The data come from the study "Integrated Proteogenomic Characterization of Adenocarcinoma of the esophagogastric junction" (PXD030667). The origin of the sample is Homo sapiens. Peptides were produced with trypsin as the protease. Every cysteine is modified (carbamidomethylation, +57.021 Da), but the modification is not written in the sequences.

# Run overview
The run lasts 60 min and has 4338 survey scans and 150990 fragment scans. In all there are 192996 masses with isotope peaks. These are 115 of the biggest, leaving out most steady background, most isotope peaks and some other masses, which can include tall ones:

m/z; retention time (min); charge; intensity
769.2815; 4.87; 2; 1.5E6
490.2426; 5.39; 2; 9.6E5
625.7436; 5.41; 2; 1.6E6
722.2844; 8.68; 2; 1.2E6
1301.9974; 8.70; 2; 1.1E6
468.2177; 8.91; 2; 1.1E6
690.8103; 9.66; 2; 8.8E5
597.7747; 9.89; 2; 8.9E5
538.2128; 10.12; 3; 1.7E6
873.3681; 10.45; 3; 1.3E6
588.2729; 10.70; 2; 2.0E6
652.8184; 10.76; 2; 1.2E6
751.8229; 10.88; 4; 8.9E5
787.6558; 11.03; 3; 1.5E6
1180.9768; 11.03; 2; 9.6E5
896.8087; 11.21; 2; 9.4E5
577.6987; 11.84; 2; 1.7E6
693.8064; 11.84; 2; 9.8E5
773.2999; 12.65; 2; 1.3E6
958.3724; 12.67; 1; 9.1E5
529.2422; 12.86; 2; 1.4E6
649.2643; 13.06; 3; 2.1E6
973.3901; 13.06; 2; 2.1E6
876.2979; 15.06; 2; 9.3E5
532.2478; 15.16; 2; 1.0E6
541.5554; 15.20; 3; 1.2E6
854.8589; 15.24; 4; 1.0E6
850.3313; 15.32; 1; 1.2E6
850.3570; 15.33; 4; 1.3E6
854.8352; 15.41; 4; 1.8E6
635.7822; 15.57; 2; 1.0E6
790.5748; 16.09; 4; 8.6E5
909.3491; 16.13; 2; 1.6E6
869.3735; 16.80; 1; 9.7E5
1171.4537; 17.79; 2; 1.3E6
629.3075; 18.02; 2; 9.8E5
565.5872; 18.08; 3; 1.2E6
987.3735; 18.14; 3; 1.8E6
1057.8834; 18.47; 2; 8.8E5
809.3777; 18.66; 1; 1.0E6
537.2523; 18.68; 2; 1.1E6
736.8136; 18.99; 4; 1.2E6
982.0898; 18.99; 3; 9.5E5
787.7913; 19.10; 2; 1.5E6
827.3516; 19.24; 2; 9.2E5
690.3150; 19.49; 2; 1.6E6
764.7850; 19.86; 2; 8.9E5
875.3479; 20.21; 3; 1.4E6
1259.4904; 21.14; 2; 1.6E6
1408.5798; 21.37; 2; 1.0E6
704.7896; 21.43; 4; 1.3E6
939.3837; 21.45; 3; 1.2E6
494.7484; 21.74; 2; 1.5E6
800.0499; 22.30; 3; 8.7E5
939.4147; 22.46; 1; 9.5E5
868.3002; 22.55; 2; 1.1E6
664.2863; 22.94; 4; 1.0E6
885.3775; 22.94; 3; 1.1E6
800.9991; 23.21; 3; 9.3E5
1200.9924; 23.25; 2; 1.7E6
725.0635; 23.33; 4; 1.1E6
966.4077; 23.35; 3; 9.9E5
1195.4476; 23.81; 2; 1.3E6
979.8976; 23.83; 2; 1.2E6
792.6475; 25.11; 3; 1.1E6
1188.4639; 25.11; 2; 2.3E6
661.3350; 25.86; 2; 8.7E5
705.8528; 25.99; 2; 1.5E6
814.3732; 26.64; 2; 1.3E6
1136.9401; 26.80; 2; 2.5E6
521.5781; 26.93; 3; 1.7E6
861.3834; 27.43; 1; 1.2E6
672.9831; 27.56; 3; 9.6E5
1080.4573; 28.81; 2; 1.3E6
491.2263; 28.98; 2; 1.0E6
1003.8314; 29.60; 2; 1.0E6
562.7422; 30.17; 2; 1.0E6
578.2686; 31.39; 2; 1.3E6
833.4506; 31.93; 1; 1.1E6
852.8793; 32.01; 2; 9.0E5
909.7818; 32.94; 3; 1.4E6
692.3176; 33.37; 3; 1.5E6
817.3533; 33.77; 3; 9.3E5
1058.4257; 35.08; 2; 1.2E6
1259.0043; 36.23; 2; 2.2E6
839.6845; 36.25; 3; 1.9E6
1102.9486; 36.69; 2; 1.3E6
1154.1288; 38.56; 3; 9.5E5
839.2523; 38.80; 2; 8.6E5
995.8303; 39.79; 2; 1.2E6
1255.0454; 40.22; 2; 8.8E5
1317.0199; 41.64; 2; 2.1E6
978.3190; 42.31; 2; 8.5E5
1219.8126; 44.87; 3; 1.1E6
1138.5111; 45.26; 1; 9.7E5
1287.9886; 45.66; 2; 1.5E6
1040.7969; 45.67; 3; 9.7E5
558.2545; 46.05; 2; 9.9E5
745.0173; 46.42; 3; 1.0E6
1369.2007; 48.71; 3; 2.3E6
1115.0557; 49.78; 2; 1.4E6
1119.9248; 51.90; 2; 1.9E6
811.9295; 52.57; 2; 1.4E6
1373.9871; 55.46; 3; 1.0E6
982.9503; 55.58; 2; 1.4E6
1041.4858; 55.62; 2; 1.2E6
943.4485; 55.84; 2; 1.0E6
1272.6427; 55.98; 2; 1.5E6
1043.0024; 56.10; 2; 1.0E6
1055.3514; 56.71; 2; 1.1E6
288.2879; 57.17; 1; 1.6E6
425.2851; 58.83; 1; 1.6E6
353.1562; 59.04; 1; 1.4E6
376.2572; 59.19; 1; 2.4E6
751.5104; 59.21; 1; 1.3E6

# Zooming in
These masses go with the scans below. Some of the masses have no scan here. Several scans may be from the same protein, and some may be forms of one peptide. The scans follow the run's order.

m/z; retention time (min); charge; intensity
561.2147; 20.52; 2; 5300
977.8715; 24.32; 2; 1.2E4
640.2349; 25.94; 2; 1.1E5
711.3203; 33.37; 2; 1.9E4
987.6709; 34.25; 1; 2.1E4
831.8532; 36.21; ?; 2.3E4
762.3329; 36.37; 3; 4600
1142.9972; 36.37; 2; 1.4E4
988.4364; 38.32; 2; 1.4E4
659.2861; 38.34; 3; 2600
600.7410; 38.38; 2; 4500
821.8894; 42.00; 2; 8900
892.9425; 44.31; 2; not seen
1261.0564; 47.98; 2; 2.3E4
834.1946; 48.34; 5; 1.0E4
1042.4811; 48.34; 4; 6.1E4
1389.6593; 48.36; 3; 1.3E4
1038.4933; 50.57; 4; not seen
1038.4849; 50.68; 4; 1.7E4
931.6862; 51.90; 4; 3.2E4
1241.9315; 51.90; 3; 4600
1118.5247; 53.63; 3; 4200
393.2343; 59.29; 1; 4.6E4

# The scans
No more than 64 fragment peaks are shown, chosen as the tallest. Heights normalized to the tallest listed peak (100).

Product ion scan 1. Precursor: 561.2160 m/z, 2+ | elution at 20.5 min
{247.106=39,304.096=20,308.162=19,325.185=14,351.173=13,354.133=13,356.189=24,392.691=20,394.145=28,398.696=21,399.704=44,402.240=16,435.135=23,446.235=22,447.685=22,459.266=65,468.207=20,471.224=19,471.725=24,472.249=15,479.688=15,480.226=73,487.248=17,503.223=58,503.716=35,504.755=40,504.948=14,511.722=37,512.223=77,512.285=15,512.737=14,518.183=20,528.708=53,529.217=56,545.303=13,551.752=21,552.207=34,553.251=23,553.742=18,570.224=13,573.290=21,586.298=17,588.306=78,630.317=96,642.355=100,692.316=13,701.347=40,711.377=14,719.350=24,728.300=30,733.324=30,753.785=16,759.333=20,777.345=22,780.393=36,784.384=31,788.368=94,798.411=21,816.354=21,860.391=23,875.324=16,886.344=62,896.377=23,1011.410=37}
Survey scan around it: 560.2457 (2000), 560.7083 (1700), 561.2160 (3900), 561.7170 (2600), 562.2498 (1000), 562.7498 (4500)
ID: SM(ox)S(ph)MEGNIR isolated at M+1, probability 0.99
Protein: Partitioning defective 3 homolog B (PARD3B, Q8TEW8)
Marked peaks: 304.096 = b(3)-H3PO4 | 351.173 = y(6)-H2O²⁺ | 402.240 = y(3) | 435.135 = b(4)-H3PO4 | 459.266 = y(4) | 468.207 = y(8)-H3PO4²⁺ | 511.722 = precursor-H3PO4²⁺ | 512.223 = precursor-H3PO4²⁺ M+1 | 528.708 = precursor-CH4SO²⁺ | 588.306 = y(5) | 701.347 = y(6)-H2O | 719.350 = y(6) | 788.368 = y(7)-H3PO4 | 886.344 = y(7)

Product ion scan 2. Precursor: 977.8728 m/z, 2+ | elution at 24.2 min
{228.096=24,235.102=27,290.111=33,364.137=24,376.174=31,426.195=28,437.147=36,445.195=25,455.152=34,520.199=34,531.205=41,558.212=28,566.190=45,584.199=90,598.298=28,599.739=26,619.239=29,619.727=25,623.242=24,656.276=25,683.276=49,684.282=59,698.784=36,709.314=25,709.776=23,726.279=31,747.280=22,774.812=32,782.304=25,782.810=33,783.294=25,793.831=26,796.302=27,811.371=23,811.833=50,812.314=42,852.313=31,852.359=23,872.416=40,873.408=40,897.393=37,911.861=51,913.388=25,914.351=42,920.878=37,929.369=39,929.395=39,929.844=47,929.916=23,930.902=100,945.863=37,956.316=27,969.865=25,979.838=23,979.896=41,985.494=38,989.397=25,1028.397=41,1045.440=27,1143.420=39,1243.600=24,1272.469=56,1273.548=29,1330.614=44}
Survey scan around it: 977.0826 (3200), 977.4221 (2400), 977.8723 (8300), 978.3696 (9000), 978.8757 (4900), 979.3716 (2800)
ID: GSYM(ox)EVEDNRS(ph)QVETD, probability 0.98
Protein: Aquaporin-4 (AQP4, P55087)
Marked peaks: 290.111 = b(3)-H2O | 364.137 = y(3) | 437.147 = b(4)-H2O | 445.195 = y(4)-H2O | 455.152 = b(4) | 520.199 = b(5)-CH4SO | 566.190 = b(5)-H2O | 584.199 = b(5) | 683.276 = b(6) | 796.302 = b(13)²⁺ | 811.833 = b(14)-H3PO4²⁺ | 812.314 = b(7) | 852.313 = b(14)-NH3²⁺ | 914.351 = y(7) | 945.863 = precursor-CH4SO²⁺ | 1028.397 = y(8) | 1045.440 = y(9)-H3PO4 | 1143.420 = y(9) | 1272.469 = y(10) | 1273.548 = y(11)-H3PO4

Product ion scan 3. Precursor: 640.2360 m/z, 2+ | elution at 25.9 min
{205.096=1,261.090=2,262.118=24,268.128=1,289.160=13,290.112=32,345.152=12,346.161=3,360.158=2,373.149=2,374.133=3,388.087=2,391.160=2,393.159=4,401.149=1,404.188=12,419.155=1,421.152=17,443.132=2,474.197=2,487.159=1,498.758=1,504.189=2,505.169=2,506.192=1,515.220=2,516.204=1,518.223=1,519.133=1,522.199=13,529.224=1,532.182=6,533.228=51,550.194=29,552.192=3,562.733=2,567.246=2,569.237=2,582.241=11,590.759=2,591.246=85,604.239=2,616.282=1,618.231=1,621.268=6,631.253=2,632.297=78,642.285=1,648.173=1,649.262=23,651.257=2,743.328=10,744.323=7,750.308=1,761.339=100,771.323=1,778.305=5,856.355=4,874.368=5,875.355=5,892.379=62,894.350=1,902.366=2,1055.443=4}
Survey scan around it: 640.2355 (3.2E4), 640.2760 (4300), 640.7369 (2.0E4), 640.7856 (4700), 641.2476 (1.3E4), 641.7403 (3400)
ID: GS(ph)YMEVEDNR, probability 0.99
Protein: Aquaporin-4 (AQP4, P55087)
Marked peaks: 261.090 = internal ME | 289.160 = y(2) | 290.112 = b(3)-H3PO4 | 360.158 = internal MEV | 388.087 = b(3) | 404.188 = y(3) | 421.152 = b(4)-H3PO4 | 515.220 = y(4)-H2O | 516.204 = y(4)-NH3 | 519.133 = b(4) | 533.228 = y(4) | 550.194 = b(5)-H3PO4 | 562.733 = y(9)-H3PO4²⁺ | 591.246 = precursor-H3PO4²⁺ | 632.297 = y(5) | 648.173 = b(5) | 649.262 = b(6)-H3PO4 | 743.328 = y(6)-H2O | 761.339 = y(6) | 778.305 = b(7)-H3PO4 | 874.368 = y(7)-H2O | 875.355 = y(7)-NH3 | 892.379 = y(7) | 1055.443 = y(8)

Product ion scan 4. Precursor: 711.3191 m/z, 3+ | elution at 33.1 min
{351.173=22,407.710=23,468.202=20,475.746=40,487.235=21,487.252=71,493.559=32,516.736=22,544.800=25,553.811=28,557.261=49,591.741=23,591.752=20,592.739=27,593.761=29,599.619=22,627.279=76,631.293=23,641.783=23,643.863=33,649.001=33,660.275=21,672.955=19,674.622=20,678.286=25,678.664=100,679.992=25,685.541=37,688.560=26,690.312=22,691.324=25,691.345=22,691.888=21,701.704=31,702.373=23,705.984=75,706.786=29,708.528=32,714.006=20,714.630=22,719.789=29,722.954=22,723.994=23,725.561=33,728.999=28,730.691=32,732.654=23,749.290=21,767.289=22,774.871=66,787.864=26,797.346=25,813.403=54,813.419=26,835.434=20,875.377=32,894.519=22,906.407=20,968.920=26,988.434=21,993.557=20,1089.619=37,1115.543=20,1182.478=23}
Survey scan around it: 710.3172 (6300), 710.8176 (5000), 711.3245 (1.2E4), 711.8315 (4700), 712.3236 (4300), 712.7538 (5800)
ID: RNDNSILHPLGTCS(ph)PQDK, probability 0.50 / RNDNSILHPLGT(ph)CSPQDK, probability 0.10
Protein: Partitioning defective 3 homolog B (PARD3B, Q8TEW8), if the peptide is right
Marked peaks, assuming the first: 475.746 = b(8)²⁺ | 487.252 = y(4) | 591.752 = y(10)²⁺ | 660.275 = y(11)²⁺ | 678.664 = precursor-H3PO4³⁺ | 813.419 = b(7) | 988.434 = y(17)²⁺ | 1182.478 = y(10)

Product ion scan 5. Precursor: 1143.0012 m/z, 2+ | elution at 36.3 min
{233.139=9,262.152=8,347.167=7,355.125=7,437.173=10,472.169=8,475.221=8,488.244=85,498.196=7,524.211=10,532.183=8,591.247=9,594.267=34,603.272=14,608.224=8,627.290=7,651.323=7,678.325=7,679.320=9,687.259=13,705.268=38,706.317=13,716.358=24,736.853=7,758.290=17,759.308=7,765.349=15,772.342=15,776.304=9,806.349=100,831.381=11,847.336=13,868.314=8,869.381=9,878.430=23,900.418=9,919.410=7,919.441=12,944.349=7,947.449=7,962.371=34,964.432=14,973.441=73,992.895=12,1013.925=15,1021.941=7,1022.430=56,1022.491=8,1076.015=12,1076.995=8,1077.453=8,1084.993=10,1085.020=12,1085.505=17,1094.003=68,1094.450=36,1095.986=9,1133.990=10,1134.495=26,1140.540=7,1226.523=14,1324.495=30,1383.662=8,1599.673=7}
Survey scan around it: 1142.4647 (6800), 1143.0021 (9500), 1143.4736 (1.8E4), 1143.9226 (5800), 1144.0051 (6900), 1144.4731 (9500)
ID: IQPDSHSLS(ph)YGTLPDGSDSTK, probability 0.75 / IQPDSHSLSYGT(ph)LPDGSDSTK, probability 0.10
Protein: NIPA-like protein 2 (NIPAL2, Q9H841)
Marked peaks, assuming the first: 437.173 = internal PDSH | 472.169 = internal PDGSD | 524.211 = internal PDSHS | 594.267 = y(6) | 678.325 = b(6) | 765.349 = b(7) | 806.349 = y(8) | 878.430 = b(8) | 919.441 = y(9) | 947.449 = b(9)-H3PO4 | 973.441 = y(19)-H3PO4²⁺ | 1013.925 = y(19)-NH3²⁺ | 1022.430 = y(19)²⁺ | 1077.453 = y(20)-H2O²⁺ | 1094.003 = precursor-H3PO4²⁺ | 1133.990 = precursor-H2O²⁺ | 1134.495 = precursor-NH3²⁺

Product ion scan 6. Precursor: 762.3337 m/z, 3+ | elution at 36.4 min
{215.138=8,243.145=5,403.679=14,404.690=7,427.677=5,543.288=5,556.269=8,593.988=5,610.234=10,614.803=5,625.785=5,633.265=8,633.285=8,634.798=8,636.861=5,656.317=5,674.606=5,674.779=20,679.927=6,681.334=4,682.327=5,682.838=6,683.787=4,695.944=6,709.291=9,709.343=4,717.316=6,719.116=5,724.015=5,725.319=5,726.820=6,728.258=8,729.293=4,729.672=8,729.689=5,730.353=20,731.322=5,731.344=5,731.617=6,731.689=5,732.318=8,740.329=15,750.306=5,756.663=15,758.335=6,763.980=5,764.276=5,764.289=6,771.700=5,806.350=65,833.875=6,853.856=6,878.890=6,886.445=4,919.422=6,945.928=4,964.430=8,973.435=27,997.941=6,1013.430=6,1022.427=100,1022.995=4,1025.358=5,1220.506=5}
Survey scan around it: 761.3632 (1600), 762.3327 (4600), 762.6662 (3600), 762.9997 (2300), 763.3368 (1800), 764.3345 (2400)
ID: IQPDSHSLS(ph)YGTLPDGSDSTK, probability 0.50 / IQPDSHS(ph)LSYGTLPDGSDSTK, probability 0.25 / IQPDS(ph)HSLSYGTLPDGSDSTK, probability 0.10
Protein: NIPA-like protein 2 (NIPAL2, Q9H841)
Marked peaks, assuming the first: 215.138 = internal TL | 403.679 = y(8)²⁺ | 633.265 = b(11)²⁺ | 634.798 = b(12)-H3PO4²⁺ | 674.779 = b(12)-H2O²⁺ | 683.787 = b(12)²⁺ | 709.291 = y(7) | 729.672 = precursor-H3PO4³⁺ | 731.322 = b(13)-H2O²⁺ | 740.329 = b(13)²⁺ | 756.663 = precursor-NH3³⁺ | 806.350 = y(8) | 973.435 = y(19)-H3PO4²⁺ | 1013.430 = y(19)-H2O²⁺ | 1022.427 = y(19)²⁺

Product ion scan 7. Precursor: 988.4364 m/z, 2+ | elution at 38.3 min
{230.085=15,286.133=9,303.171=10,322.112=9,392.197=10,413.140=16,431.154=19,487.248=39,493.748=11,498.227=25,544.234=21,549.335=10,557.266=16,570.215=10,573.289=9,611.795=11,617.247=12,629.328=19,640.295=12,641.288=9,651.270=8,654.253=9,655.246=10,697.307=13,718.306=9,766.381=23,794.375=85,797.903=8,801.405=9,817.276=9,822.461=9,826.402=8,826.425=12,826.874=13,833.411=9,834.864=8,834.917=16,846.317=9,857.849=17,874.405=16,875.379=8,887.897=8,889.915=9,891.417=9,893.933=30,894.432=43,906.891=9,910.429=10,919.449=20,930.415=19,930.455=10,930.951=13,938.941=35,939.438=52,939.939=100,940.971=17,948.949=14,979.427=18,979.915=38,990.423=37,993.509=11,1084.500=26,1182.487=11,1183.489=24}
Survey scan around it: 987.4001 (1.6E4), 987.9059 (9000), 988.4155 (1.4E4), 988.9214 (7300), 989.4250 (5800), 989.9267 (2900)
ID: NDNSILHPLGTCS(ph)PQDK, probability 0.85
Protein: Partitioning defective 3 homolog B (PARD3B, Q8TEW8)
Marked peaks: 413.140 = b(4)-H2O | 431.154 = b(4) | 487.248 = y(4) | 493.748 = b(9)-H2O²⁺ | 544.234 = b(5) | 573.289 = b(11)-NH3²⁺ | 640.295 = b(6)-NH3 | 651.270 = y(11)-H2O²⁺ | 654.253 = y(5) | 766.381 = a(7) | 794.375 = b(7) | 857.849 = b(15)²⁺ | 874.405 = b(8)-NH3 | 891.417 = b(8) | 939.438 = precursor-H3PO4²⁺ | 939.939 = precursor-H3PO4²⁺ M+1 | 979.427 = precursor-H2O²⁺ | 979.915 = precursor-NH3²⁺ | 1084.500 = y(10)-H3PO4 | 1182.487 = y(10)

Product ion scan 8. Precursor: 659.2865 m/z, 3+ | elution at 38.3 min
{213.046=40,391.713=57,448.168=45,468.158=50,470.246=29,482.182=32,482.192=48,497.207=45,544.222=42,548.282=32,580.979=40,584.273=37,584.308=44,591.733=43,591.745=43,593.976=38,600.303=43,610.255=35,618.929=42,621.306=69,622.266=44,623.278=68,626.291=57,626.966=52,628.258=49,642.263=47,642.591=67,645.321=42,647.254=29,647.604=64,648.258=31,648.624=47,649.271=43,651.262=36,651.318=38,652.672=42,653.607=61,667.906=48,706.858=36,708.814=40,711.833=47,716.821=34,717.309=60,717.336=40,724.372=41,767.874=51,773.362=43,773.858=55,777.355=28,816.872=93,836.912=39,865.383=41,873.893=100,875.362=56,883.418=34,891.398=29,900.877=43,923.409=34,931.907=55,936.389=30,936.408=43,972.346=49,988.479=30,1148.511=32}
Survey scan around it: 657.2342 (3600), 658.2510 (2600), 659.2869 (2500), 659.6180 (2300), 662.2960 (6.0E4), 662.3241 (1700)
ID: NDNSILHPLGTCS(ph)PQDK, probability 0.85
Protein: Partitioning defective 3 homolog B (PARD3B, Q8TEW8)
Marked peaks: 591.745 = y(10)²⁺ | 651.262 = y(11)-H2O²⁺ | 653.607 = precursor-NH3³⁺ | 716.821 = y(12)²⁺ | 724.372 = y(13)-H3PO4²⁺ | 767.874 = y(14)-H3PO4²⁺ | 773.362 = y(13)²⁺ | 773.858 = y(13)²⁺ M+1 | 777.355 = b(7)-NH3 | 816.872 = y(14)²⁺ | 865.383 = y(15)-NH3²⁺ | 873.893 = y(15)²⁺ | 972.346 = y(8)

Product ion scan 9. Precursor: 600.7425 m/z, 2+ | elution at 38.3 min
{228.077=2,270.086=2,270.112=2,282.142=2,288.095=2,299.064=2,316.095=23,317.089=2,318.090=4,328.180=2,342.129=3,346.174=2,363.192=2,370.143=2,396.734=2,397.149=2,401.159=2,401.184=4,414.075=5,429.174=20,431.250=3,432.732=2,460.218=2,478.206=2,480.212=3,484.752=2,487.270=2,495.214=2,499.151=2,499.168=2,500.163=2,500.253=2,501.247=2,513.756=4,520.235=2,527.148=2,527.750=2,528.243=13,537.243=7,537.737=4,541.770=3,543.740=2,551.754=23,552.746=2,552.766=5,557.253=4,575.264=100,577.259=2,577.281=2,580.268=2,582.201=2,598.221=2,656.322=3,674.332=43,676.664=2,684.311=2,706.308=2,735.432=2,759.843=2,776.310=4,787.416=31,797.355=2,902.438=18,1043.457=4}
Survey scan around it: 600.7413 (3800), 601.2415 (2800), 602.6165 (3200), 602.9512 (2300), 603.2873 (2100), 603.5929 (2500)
ID: S(ph)MDLVPDESK, probability 0.99
Protein: Partitioning defective 3 homolog B (PARD3B, Q8TEW8)
Marked peaks: 316.095 = b(3)-H3PO4 | 342.129 = internal PDE | 363.192 = y(3) | 414.075 = b(3) | 429.174 = b(4)-H3PO4 | 478.206 = y(4) | 527.148 = b(4) | 528.243 = b(5)-H3PO4 | 551.754 = precursor-H3PO4²⁺ | 557.253 = y(5)-H2O | 575.264 = y(5) | 656.322 = y(6)-H2O | 674.332 = y(6) | 787.416 = y(7) | 902.438 = y(8)

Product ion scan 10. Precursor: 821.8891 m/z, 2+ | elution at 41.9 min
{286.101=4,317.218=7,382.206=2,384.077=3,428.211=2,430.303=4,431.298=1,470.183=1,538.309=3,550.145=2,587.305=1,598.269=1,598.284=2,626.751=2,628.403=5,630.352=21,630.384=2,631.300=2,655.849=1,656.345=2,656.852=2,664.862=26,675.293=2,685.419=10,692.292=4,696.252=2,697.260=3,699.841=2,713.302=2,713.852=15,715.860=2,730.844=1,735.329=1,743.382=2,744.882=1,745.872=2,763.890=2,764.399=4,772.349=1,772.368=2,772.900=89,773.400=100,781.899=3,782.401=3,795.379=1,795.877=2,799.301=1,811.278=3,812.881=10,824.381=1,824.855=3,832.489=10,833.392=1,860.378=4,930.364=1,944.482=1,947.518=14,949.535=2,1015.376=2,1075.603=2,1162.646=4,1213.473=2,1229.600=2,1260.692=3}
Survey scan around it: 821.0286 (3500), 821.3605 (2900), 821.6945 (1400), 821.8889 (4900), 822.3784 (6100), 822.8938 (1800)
ID: SES(ph)PSKDFGPTLGLK, probability 0.99
Protein: Partitioning defective 3 homolog B (PARD3B, Q8TEW8)
Marked peaks: 286.101 = b(3)-H3PO4 | 317.218 = y(3) | 384.077 = b(3) | 428.211 = internal PSKD | 430.303 = y(4) | 470.183 = b(5)-H3PO4 | 538.309 = y(10)²⁺ | 550.145 = b(5)-H2O | 598.284 = b(6)-H3PO4 | 628.403 = y(6) | 630.352 = y(12)²⁺ | 664.862 = y(13)-H3PO4²⁺ | 685.419 = y(7) | 692.292 = b(13)²⁺ | 696.252 = b(6) | 699.841 = b(14)-H3PO4²⁺ | 713.302 = b(7)-H3PO4 | 713.852 = y(13)²⁺ | 772.900 = precursor-H3PO4²⁺ | 773.400 = precursor-H3PO4²⁺ M+1 | 811.278 = b(7) | 812.881 = precursor-H2O²⁺ | 832.489 = y(8) | 860.378 = b(8)-H3PO4 | 947.518 = y(9) | 1015.376 = b(9) | 1075.603 = y(10) | 1162.646 = y(11) | 1213.473 = b(11)

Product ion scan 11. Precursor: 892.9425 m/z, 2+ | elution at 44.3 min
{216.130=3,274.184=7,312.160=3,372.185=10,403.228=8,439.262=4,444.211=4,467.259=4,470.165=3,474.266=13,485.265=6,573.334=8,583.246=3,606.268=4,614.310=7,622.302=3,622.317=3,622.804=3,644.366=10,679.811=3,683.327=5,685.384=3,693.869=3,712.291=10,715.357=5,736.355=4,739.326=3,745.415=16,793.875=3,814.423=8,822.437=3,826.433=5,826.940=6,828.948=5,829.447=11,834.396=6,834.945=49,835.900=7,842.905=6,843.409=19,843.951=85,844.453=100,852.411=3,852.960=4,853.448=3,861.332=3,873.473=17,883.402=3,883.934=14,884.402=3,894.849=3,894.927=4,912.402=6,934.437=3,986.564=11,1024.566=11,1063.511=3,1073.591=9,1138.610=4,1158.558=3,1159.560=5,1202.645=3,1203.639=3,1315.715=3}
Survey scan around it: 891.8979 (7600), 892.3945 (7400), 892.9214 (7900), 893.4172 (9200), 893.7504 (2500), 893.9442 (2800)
ID: KSSS(ph)LESLQTAVAEVR, probability 0.55 / KSS(ph)SLESLQTAVAEVR, probability 0.25 / KS(ph)SSLESLQTAVAEVR, probability 0.15
Protein: Partitioning defective 3 homolog B (PARD3B, Q8TEW8)
Marked peaks, assuming the first: 216.130 = b(2) | 274.184 = y(2) | 372.185 = b(4)-H3PO4 | 403.228 = y(3) | 470.165 = b(4) | 474.266 = y(4) | 485.265 = b(5)-H3PO4 | 573.334 = y(5) | 583.246 = b(5) | 614.310 = b(6)-H3PO4 | 644.366 = y(6) | 683.327 = b(13)-NH3²⁺ | 712.291 = b(6) | 745.415 = y(7) | 814.423 = b(8)-H3PO4 | 843.951 = precursor-H3PO4²⁺ | 844.453 = precursor-H3PO4²⁺ M+1 | 873.473 = y(8) | 883.934 = precursor-H2O²⁺ | 912.402 = b(8) | 986.564 = y(9) | 1073.591 = y(10) | 1202.645 = y(11) | 1203.639 = y(11) M+1 | 1315.715 = y(12)

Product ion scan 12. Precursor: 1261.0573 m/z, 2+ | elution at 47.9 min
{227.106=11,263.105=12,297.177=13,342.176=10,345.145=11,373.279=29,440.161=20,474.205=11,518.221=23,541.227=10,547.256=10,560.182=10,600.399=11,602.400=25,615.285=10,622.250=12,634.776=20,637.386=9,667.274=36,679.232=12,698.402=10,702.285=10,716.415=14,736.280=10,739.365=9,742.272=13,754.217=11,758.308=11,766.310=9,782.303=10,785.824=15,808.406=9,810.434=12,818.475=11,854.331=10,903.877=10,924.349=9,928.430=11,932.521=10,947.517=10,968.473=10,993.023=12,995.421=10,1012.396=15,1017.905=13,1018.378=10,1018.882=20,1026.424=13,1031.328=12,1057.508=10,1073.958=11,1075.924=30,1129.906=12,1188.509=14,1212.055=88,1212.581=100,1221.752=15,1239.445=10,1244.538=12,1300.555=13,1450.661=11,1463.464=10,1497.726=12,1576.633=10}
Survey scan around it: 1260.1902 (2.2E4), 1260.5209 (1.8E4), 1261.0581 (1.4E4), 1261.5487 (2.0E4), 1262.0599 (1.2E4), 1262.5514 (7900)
ID: GSYMEVEDNRS(ph)QVETDDLILK, probability 0.20 / GSYMEVEDNRSQVET(ph)DDLILK, probability 0.10
Protein: Aquaporin-4 (AQP4, P55087), if the peptide is right
Marked peaks, assuming the first: 373.279 = y(3) | 667.274 = b(6) | 698.402 = y(6)-H2O | 716.415 = y(6) | 968.473 = y(16)-H2O²⁺ | 1018.378 = b(17)²⁺ | 1018.882 = b(17)²⁺ M+1 | 1212.055 = precursor-H3PO4²⁺

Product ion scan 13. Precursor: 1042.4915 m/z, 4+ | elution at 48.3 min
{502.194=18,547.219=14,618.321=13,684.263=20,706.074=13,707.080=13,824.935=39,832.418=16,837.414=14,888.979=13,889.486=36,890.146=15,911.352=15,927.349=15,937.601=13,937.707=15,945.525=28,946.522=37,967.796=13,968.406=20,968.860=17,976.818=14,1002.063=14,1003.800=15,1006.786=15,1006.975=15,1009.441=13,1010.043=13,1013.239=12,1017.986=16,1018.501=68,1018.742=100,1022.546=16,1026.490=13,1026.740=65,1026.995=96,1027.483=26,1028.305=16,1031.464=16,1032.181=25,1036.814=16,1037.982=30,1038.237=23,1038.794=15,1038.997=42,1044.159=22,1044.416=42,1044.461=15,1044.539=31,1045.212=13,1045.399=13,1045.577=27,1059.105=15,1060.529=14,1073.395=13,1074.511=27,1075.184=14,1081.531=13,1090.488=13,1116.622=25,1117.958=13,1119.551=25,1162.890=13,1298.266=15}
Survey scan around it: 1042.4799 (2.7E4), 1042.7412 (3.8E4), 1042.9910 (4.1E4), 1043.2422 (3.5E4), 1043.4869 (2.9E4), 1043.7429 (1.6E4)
ID: GSY(ph)M(ox)EVEDNRSQVETDDLILKPGVVHVIDVDRGEEK, probability 0.40 / GS(ph)YM(ox)EVEDNRSQVETDDLILKPGVVHVIDVDRGEEK, probability 0.25 / GSYM(ox)EVEDNRS(ph)QVETDDLILKPGVVHVIDVDRGEEK, probability 0.15 / GSYM(ox)EVEDNRSQVET(ph)DDLILKPGVVHVIDVDRGEEK, probability 0.05
Protein: Aquaporin-4 (AQP4, P55087)
Marked peaks, assuming the first: 618.321 = y(5) | 706.074 = y(19)³⁺ | 824.935 = y(15)²⁺ | 832.418 = y(7) | 888.979 = y(16)²⁺ | 911.352 = b(15)²⁺ | 945.525 = y(17)²⁺ | 968.860 = b(16)²⁺ | 1002.063 = y(18)²⁺ | 1017.986 = precursor-H3PO4⁴⁺ | 1026.490 = precursor-CH4SO⁴⁺ | 1037.982 = precursor-H2O⁴⁺ | 1038.237 = precursor-NH3⁴⁺ | 1060.529 = y(9)

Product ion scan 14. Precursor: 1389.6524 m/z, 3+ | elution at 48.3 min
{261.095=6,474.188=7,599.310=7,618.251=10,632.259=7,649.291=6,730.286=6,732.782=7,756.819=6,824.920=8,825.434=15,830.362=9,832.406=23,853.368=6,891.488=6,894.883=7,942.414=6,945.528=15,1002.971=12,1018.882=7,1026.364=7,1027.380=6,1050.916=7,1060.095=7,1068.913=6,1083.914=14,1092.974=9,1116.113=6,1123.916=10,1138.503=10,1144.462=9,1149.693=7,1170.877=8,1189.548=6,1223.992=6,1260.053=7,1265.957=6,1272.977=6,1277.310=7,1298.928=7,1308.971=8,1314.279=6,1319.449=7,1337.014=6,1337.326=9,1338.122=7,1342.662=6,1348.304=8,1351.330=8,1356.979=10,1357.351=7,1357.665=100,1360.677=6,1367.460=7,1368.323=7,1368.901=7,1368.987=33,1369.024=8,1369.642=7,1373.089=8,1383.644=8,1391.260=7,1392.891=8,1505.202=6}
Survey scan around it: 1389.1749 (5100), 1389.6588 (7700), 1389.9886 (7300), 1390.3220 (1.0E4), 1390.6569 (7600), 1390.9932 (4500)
ID: GS(ph)YM(ox)EVEDNRSQVETDDLILKPGVVHVIDVDRGEEK, probability 0.25 / GSY(ph)M(ox)EVEDNRSQVETDDLILKPGVVHVIDVDRGEEK, probability 0.15 / GSYM(ox)EVEDNRS(ph)QVETDDLILKPGVVHVIDVDRGEEK, probability 0.15
Protein: Aquaporin-4 (AQP4, P55087), if the peptide is right
Marked peaks, assuming the first: 824.920 = y(15)²⁺ | 832.406 = y(7) | 945.528 = y(17)²⁺ | 1026.364 = b(17)²⁺ | 1116.113 = y(20)²⁺ | 1260.053 = b(21)²⁺ | 1356.979 = precursor-H3PO4³⁺ | 1383.644 = precursor-H2O³⁺ | 1505.202 = b(27)-H3PO4²⁺

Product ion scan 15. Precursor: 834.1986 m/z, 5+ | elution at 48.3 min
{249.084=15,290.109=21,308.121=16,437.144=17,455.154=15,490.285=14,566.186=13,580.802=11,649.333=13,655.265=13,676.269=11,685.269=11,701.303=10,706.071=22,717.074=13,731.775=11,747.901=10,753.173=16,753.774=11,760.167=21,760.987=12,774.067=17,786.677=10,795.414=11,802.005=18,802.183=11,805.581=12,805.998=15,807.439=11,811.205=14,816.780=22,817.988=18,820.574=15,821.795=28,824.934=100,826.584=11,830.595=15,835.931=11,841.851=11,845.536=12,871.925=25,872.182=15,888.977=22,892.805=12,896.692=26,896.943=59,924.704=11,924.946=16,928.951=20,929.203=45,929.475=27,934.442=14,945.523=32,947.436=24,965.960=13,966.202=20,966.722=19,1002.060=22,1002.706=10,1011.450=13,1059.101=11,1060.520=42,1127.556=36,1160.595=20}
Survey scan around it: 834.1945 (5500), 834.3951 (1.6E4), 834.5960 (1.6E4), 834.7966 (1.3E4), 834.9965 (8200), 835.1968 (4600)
ID: GSYM(ox)EVEDNRS(ph)QVETDDLILKPGVVHVIDVDRGEEK, probability 0.45 / GS(ph)YM(ox)EVEDNRSQVETDDLILKPGVVHVIDVDRGEEK, probability 0.20 / GSYM(ox)EVEDNRSQVET(ph)DDLILKPGVVHVIDVDRGEEK, probability 0.20
Protein: Aquaporin-4 (AQP4, P55087)
Marked peaks, assuming the first: 290.109 = b(3)-H2O | 308.121 = b(3) | 437.144 = b(4)-H2O | 455.154 = b(4) | 566.186 = b(5)-H2O | 706.071 = y(19)³⁺ | 747.901 = y(13)²⁺ | 824.934 = y(15)²⁺ | 830.595 = precursor-H2O⁵⁺ | 888.977 = y(16)²⁺ | 945.523 = y(17)²⁺ | 947.436 = y(8) | 1002.060 = y(18)²⁺ | 1060.520 = y(9)

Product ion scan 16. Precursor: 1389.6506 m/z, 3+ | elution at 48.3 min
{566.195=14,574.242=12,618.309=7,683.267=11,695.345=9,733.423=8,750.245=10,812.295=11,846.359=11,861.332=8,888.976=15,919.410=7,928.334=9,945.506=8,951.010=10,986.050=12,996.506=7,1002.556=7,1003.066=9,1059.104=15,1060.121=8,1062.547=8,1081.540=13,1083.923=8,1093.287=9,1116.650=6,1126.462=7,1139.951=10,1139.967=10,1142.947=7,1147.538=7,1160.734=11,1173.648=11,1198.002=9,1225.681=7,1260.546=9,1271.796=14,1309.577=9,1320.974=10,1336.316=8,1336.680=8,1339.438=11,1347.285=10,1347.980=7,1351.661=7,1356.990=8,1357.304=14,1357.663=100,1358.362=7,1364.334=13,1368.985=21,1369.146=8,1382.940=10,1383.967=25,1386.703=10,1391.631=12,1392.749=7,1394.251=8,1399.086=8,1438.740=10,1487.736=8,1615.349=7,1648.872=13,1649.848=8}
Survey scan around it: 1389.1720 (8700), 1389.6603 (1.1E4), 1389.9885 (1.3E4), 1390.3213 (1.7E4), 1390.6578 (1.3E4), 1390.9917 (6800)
ID: GSYM(ox)EVEDNRS(ph)QVETDDLILKPGVVHVIDVDRGEEK, probability 0.40 / GSYM(ox)EVEDNRSQVET(ph)DDLILKPGVVHVIDVDRGEEK, probability 0.15 / GS(ph)YM(ox)EVEDNRSQVETDDLILKPGVVHVIDVDRGEEK, probability 0.05
Protein: Aquaporin-4 (AQP4, P55087), if the peptide is right
Marked peaks, assuming the first: 566.195 = b(5)-H2O | 618.309 = y(5) | 683.267 = b(6) | 812.295 = b(7) | 888.976 = y(16)²⁺ | 945.506 = y(17)²⁺ | 1173.648 = y(21)²⁺ | 1356.990 = precursor-H3PO4³⁺ | 1383.967 = precursor-NH3³⁺ | 1648.872 = y(15)

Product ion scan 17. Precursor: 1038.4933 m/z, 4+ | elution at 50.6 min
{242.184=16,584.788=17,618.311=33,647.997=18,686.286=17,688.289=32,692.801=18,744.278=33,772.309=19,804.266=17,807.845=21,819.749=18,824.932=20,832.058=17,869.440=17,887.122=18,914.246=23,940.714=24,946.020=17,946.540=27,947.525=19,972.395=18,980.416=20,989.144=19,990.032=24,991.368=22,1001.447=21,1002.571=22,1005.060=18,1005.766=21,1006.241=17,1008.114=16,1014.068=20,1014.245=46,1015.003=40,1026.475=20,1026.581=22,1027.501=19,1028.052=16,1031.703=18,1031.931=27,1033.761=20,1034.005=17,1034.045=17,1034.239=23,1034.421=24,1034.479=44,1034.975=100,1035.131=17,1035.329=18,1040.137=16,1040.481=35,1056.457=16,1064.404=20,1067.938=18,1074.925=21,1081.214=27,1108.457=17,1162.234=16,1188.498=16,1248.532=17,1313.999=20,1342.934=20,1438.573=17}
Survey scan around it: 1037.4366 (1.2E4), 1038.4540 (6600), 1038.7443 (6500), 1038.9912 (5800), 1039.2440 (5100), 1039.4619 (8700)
ID: GSY(ph)MEVEDNRSQVETDDLILKPGVVHVIDVDRGEEK, probability 0.30 / GSYMEVEDNRS(ph)QVETDDLILKPGVVHVIDVDRGEEK, probability 0.10 / GS(ph)YMEVEDNRSQVETDDLILKPGVVHVIDVDRGEEK, probability 0.10 / GSYMEVEDNRSQVET(ph)DDLILKPGVVHVIDVDRGEEK, probability 0.05
Protein: Aquaporin-4 (AQP4, P55087), if the peptide is right
Marked peaks, assuming the first: 618.311 = y(5) | 824.932 = y(15)²⁺ | 1034.005 = precursor-H2O⁴⁺ | 1034.239 = precursor-NH3⁴⁺ | 1074.925 = b(18)²⁺

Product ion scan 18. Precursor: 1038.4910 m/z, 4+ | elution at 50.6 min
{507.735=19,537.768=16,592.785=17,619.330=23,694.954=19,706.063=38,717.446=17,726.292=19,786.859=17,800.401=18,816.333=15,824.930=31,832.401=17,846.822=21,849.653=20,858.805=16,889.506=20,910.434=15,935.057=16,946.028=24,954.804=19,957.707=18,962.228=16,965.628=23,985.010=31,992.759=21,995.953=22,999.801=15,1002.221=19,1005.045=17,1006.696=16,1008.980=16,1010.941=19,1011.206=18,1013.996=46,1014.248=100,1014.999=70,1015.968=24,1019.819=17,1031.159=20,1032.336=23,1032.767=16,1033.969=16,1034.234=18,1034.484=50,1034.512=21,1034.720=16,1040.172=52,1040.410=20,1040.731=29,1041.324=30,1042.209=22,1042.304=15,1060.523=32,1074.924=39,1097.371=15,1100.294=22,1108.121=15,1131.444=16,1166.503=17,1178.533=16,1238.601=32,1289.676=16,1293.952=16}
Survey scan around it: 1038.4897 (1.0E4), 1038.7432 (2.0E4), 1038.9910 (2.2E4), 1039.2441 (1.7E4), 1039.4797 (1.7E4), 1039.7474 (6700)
ID: GS(ph)YMEVEDNRSQVETDDLILKPGVVHVIDVDRGEEK, probability 0.20 / GSY(ph)MEVEDNRSQVETDDLILKPGVVHVIDVDRGEEK, probability 0.20 / GSYMEVEDNRS(ph)QVETDDLILKPGVVHVIDVDRGEEK, probability 0.15 / GSYMEVEDNRSQVET(ph)DDLILKPGVVHVIDVDRGEEK, probability 0.05
Protein: Aquaporin-4 (AQP4, P55087), if the peptide is right
Marked peaks, assuming the first: 706.063 = y(19)³⁺ | 824.930 = y(15)²⁺ | 832.401 = y(7) | 1013.996 = precursor-H3PO4⁴⁺ | 1014.248 = precursor-H3PO4⁴⁺ M+1 | 1031.159 = b(27)³⁺ | 1033.969 = precursor-H2O⁴⁺ | 1034.234 = precursor-NH3⁴⁺ | 1034.484 = precursor-NH3⁴⁺ M+1 | 1060.523 = y(9) | 1074.924 = b(18)²⁺ | 1131.444 = b(19)²⁺ | 1178.533 = b(31)³⁺

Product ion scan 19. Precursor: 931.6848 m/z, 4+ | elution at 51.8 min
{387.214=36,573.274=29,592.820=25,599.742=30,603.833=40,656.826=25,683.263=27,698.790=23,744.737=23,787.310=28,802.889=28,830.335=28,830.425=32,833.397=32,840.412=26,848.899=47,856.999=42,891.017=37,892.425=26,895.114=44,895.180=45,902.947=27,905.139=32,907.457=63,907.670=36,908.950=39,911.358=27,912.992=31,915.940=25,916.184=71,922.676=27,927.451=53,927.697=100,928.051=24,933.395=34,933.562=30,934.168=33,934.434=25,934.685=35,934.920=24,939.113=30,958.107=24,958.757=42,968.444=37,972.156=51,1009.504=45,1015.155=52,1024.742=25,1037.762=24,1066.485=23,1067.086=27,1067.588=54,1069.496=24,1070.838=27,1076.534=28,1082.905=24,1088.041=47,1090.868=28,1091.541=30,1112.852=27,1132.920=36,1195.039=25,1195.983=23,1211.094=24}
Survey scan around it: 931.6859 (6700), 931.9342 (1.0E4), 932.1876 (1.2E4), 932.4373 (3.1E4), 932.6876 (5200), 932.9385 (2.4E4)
ID: GSY(ph)M(ox)EVEDNRSQVETDDLILKPGVVHVIDVDR, probability 0.25 / GSYM(ox)EVEDNRS(ph)QVETDDLILKPGVVHVIDVDR, probability 0.15
Protein: Aquaporin-4 (AQP4, P55087), if the peptide is right
Marked peaks, assuming the first: 744.737 = y(20)³⁺ | 787.310 = b(13)-H2O²⁺ | 911.358 = b(15)²⁺ | 927.451 = precursor-NH3⁴⁺ | 927.697 = precursor-NH3⁴⁺ M+1 | 1067.086 = y(19)²⁺ | 1067.588 = y(19)²⁺ M+1 | 1082.905 = b(18)²⁺ | 1195.983 = b(20)²⁺

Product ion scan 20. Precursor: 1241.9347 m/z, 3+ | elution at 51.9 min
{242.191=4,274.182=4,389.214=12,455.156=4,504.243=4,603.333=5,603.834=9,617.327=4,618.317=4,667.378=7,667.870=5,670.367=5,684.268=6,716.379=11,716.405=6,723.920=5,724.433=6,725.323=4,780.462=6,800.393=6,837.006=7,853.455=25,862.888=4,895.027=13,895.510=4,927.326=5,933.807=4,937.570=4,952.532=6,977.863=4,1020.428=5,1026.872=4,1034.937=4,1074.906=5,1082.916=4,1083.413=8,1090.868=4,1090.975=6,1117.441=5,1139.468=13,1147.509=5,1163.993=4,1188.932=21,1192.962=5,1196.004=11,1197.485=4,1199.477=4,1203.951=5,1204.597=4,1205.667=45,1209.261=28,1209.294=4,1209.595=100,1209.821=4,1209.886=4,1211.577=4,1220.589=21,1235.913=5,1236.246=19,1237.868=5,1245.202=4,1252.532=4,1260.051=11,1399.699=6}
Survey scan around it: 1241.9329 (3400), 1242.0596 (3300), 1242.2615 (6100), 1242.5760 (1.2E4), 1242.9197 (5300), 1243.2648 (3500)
ID: GSYM(ox)EVEDNRS(ph)QVETDDLILKPGVVHVIDVDR, probability 0.60 / GSYM(ox)EVEDNRSQVET(ph)DDLILKPGVVHVIDVDR, probability 0.25
Protein: Aquaporin-4 (AQP4, P55087)
Marked peaks, assuming the first: 389.214 = y(3) | 455.156 = b(4) | 504.243 = y(4) | 603.333 = y(11)²⁺ | 617.327 = y(5) | 667.378 = y(12)²⁺ | 716.405 = y(6) | 723.920 = y(13)²⁺ | 780.462 = y(14)²⁺ | 837.006 = y(15)²⁺ | 853.455 = y(7) | 927.326 = b(8) | 952.532 = y(8) | 1082.916 = b(18)²⁺ | 1083.413 = b(18)²⁺ M+1 | 1139.468 = b(19)²⁺ | 1196.004 = b(20)²⁺ | 1197.485 = b(10) | 1205.667 = y(11) | 1209.261 = precursor-H3PO4³⁺ | 1209.595 = precursor-H3PO4³⁺ M+1 | 1220.589 = precursor-CH4SO³⁺ | 1235.913 = precursor-H2O³⁺ | 1236.246 = precursor-NH3³⁺ | 1260.051 = b(21)²⁺

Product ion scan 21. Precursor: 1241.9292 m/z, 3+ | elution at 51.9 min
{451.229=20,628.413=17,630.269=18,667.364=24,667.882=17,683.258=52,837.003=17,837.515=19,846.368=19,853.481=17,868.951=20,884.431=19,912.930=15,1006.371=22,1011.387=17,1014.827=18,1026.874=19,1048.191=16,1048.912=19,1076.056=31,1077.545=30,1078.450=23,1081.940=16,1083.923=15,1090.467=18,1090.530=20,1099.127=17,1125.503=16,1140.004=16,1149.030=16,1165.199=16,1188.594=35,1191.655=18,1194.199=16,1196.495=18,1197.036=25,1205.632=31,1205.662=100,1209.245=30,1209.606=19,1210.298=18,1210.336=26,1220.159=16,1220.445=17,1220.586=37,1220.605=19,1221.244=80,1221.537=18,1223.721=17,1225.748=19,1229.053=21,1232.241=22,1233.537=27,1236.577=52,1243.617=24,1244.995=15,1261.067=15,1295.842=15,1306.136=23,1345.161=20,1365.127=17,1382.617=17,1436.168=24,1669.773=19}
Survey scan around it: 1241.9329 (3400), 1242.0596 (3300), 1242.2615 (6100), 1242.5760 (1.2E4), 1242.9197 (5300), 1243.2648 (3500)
ID: GSYM(ox)EVEDNRS(ph)QVETDDLILKPGVVHVIDVDR, probability 0.25 / GS(ph)YM(ox)EVEDNRSQVETDDLILKPGVVHVIDVDR, probability 0.20 / GSYM(ox)EVEDNRSQVET(ph)DDLILKPGVVHVIDVDR, probability 0.10
Protein: Aquaporin-4 (AQP4, P55087), if the peptide is right
Marked peaks, assuming the first: 683.258 = b(6) | 837.003 = y(15)²⁺ | 1090.467 = b(19)-H3PO4²⁺ | 1205.662 = y(11) | 1209.245 = precursor-H3PO4³⁺ | 1220.586 = precursor-CH4SO³⁺ | 1436.168 = b(25)²⁺

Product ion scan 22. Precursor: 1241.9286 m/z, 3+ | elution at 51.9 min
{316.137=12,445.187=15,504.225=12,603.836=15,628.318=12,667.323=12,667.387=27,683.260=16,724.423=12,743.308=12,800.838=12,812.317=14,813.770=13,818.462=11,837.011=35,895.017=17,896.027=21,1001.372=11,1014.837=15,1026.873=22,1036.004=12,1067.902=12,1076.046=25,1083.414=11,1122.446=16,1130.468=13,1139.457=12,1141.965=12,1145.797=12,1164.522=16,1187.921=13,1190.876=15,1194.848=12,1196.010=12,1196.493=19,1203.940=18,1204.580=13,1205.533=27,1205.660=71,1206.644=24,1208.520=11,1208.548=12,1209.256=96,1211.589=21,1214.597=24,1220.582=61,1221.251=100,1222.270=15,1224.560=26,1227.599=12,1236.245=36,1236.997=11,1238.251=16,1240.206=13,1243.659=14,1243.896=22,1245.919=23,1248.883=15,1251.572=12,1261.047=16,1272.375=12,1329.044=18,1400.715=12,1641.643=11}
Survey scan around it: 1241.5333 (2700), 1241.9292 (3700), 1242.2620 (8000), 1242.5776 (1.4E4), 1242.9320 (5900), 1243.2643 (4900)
ID: GSYM(ox)EVEDNRS(ph)QVETDDLILKPGVVHVIDVDR, probability 0.25 / GS(ph)YM(ox)EVEDNRSQVETDDLILKPGVVHVIDVDR, probability 0.15 / GSYM(ox)EVEDNRSQVET(ph)DDLILKPGVVHVIDVDR, probability 0.10 / GSY(ph)M(ox)EVEDNRSQVETDDLILKPGVVHVIDVDR, probability 0.10
Protein: Aquaporin-4 (AQP4, P55087), if the peptide is right
Marked peaks, assuming the first: 667.387 = y(12)²⁺ | 683.260 = b(6) | 812.317 = b(7) | 837.011 = y(15)²⁺ | 1130.468 = b(19)-H2O²⁺ | 1139.457 = b(19)²⁺ | 1196.010 = b(20)²⁺ | 1205.660 = y(11) | 1209.256 = precursor-H3PO4³⁺ | 1236.245 = precursor-NH3³⁺

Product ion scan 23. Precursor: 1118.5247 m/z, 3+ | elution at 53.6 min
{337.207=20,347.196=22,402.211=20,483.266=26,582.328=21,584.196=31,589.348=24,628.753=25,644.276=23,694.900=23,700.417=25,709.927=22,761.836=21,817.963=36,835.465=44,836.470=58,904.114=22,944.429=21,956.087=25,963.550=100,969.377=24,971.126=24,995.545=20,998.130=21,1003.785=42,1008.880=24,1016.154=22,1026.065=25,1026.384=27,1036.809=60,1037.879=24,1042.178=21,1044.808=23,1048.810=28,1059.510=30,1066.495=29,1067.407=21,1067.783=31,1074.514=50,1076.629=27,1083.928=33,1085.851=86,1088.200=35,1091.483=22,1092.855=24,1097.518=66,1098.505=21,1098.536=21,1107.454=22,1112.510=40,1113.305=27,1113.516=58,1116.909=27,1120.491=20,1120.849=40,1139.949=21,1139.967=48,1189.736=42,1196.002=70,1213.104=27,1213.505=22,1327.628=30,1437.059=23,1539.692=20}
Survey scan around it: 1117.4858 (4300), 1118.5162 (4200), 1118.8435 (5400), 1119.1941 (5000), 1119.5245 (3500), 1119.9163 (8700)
ID: GSYM(ox)EVEDNRS(ph)QVETDDLILKPGVVHVID, probability 0.55 / GSYM(ox)EVEDNRSQVET(ph)DDLILKPGVVHVID, probability 0.15 / GS(ph)YM(ox)EVEDNRSQVETDDLILKPGVVHVID, probability 0.15
Protein: Aquaporin-4 (AQP4, P55087)
Marked peaks, assuming the first: 483.266 = y(4) | 582.328 = y(5) | 584.196 = b(5) | 589.348 = internal PGVVHV | 700.417 = y(13)-H2O²⁺ | 835.465 = y(8) | 963.550 = y(9) | 995.545 = y(18)²⁺ | 1016.154 = y(26)³⁺ | 1026.384 = b(17)²⁺ | 1076.629 = y(10) | 1085.851 = precursor-H3PO4³⁺ | 1112.510 = precursor-H2O³⁺ | 1189.736 = y(11) | 1196.002 = b(20)²⁺ | 1327.628 = y(23)-NH3²⁺

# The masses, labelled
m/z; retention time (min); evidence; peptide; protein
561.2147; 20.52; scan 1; SM(ox)S(ph)MEGNIR isolated at M+1; PARD3B
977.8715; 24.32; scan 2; GSYM(ox)EVEDNRS(ph)QVETD; AQP4
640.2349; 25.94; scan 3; GS(ph)YMEVEDNR; AQP4
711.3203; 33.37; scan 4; RNDNSILHPLGTCS(ph)PQDK (uncertain); PARD3B, if the peptide is right
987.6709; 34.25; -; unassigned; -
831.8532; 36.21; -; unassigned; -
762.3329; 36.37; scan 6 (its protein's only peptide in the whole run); IQPDSHSLS(ph)YGTLPDGSDSTK (site uncertain); NIPAL2 (rests on one peptide)
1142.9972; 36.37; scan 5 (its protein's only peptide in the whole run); IQPDSHSLS(ph)YGTLPDGSDSTK (site uncertain); NIPAL2 (rests on one peptide)
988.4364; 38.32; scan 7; NDNSILHPLGTCS(ph)PQDK; PARD3B
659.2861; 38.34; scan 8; NDNSILHPLGTCS(ph)PQDK; PARD3B
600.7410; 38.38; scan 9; S(ph)MDLVPDESK; PARD3B
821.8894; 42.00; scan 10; SES(ph)PSKDFGPTLGLK; PARD3B
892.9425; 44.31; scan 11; KSSS(ph)LESLQTAVAEVR (site uncertain); PARD3B
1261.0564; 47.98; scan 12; GSYMEVEDNRS(ph)QVETDDLILK (only a guess); AQP4, if the peptide is right
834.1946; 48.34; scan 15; GSYM(ox)EVEDNRS(ph)QVETDDLILKPGVVHVIDVDRGEEK (site uncertain); AQP4
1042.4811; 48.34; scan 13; GSY(ph)M(ox)EVEDNRSQVETDDLILKPGVVHVIDVDRGEEK (site uncertain); AQP4
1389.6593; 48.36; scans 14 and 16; GSYM(ox)EVEDNRS(ph)QVETDDLILKPGVVHVIDVDRGEEK (only a guess); AQP4, if the peptide is right
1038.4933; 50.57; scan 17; GSY(ph)MEVEDNRSQVETDDLILKPGVVHVIDVDRGEEK (only a guess); AQP4, if the peptide is right
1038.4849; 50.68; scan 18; GS(ph)YMEVEDNRSQVETDDLILKPGVVHVIDVDRGEEK (only a guess); AQP4, if the peptide is right
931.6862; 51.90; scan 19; GSY(ph)M(ox)EVEDNRSQVETDDLILKPGVVHVIDVDR (only a guess); AQP4, if the peptide is right
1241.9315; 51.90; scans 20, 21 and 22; GSYM(ox)EVEDNRS(ph)QVETDDLILKPGVVHVIDVDR (site uncertain); AQP4
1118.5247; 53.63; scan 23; GSYM(ox)EVEDNRS(ph)QVETDDLILKPGVVHVID (site uncertain); AQP4
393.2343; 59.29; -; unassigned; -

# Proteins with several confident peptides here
- Scans 1, 7, 8, 9, 10 and 11: 5 peptides of Partitioning defective 3 homolog B (PARD3B, Q8TEW8). These scans cover residues 573-581, 623-639, 710-719 and 728-758 of its 1205 residues. Scan 4 may belong here too.
- Scans 2, 3, 13, 15, 20 and 23: 5 peptides of Aquaporin-4 (AQP4, P55087). These scans cover residues 275-310 of its 323 residues. Scans 12, 14, 16, 17, 18, 19, 21 and 22 may belong here too.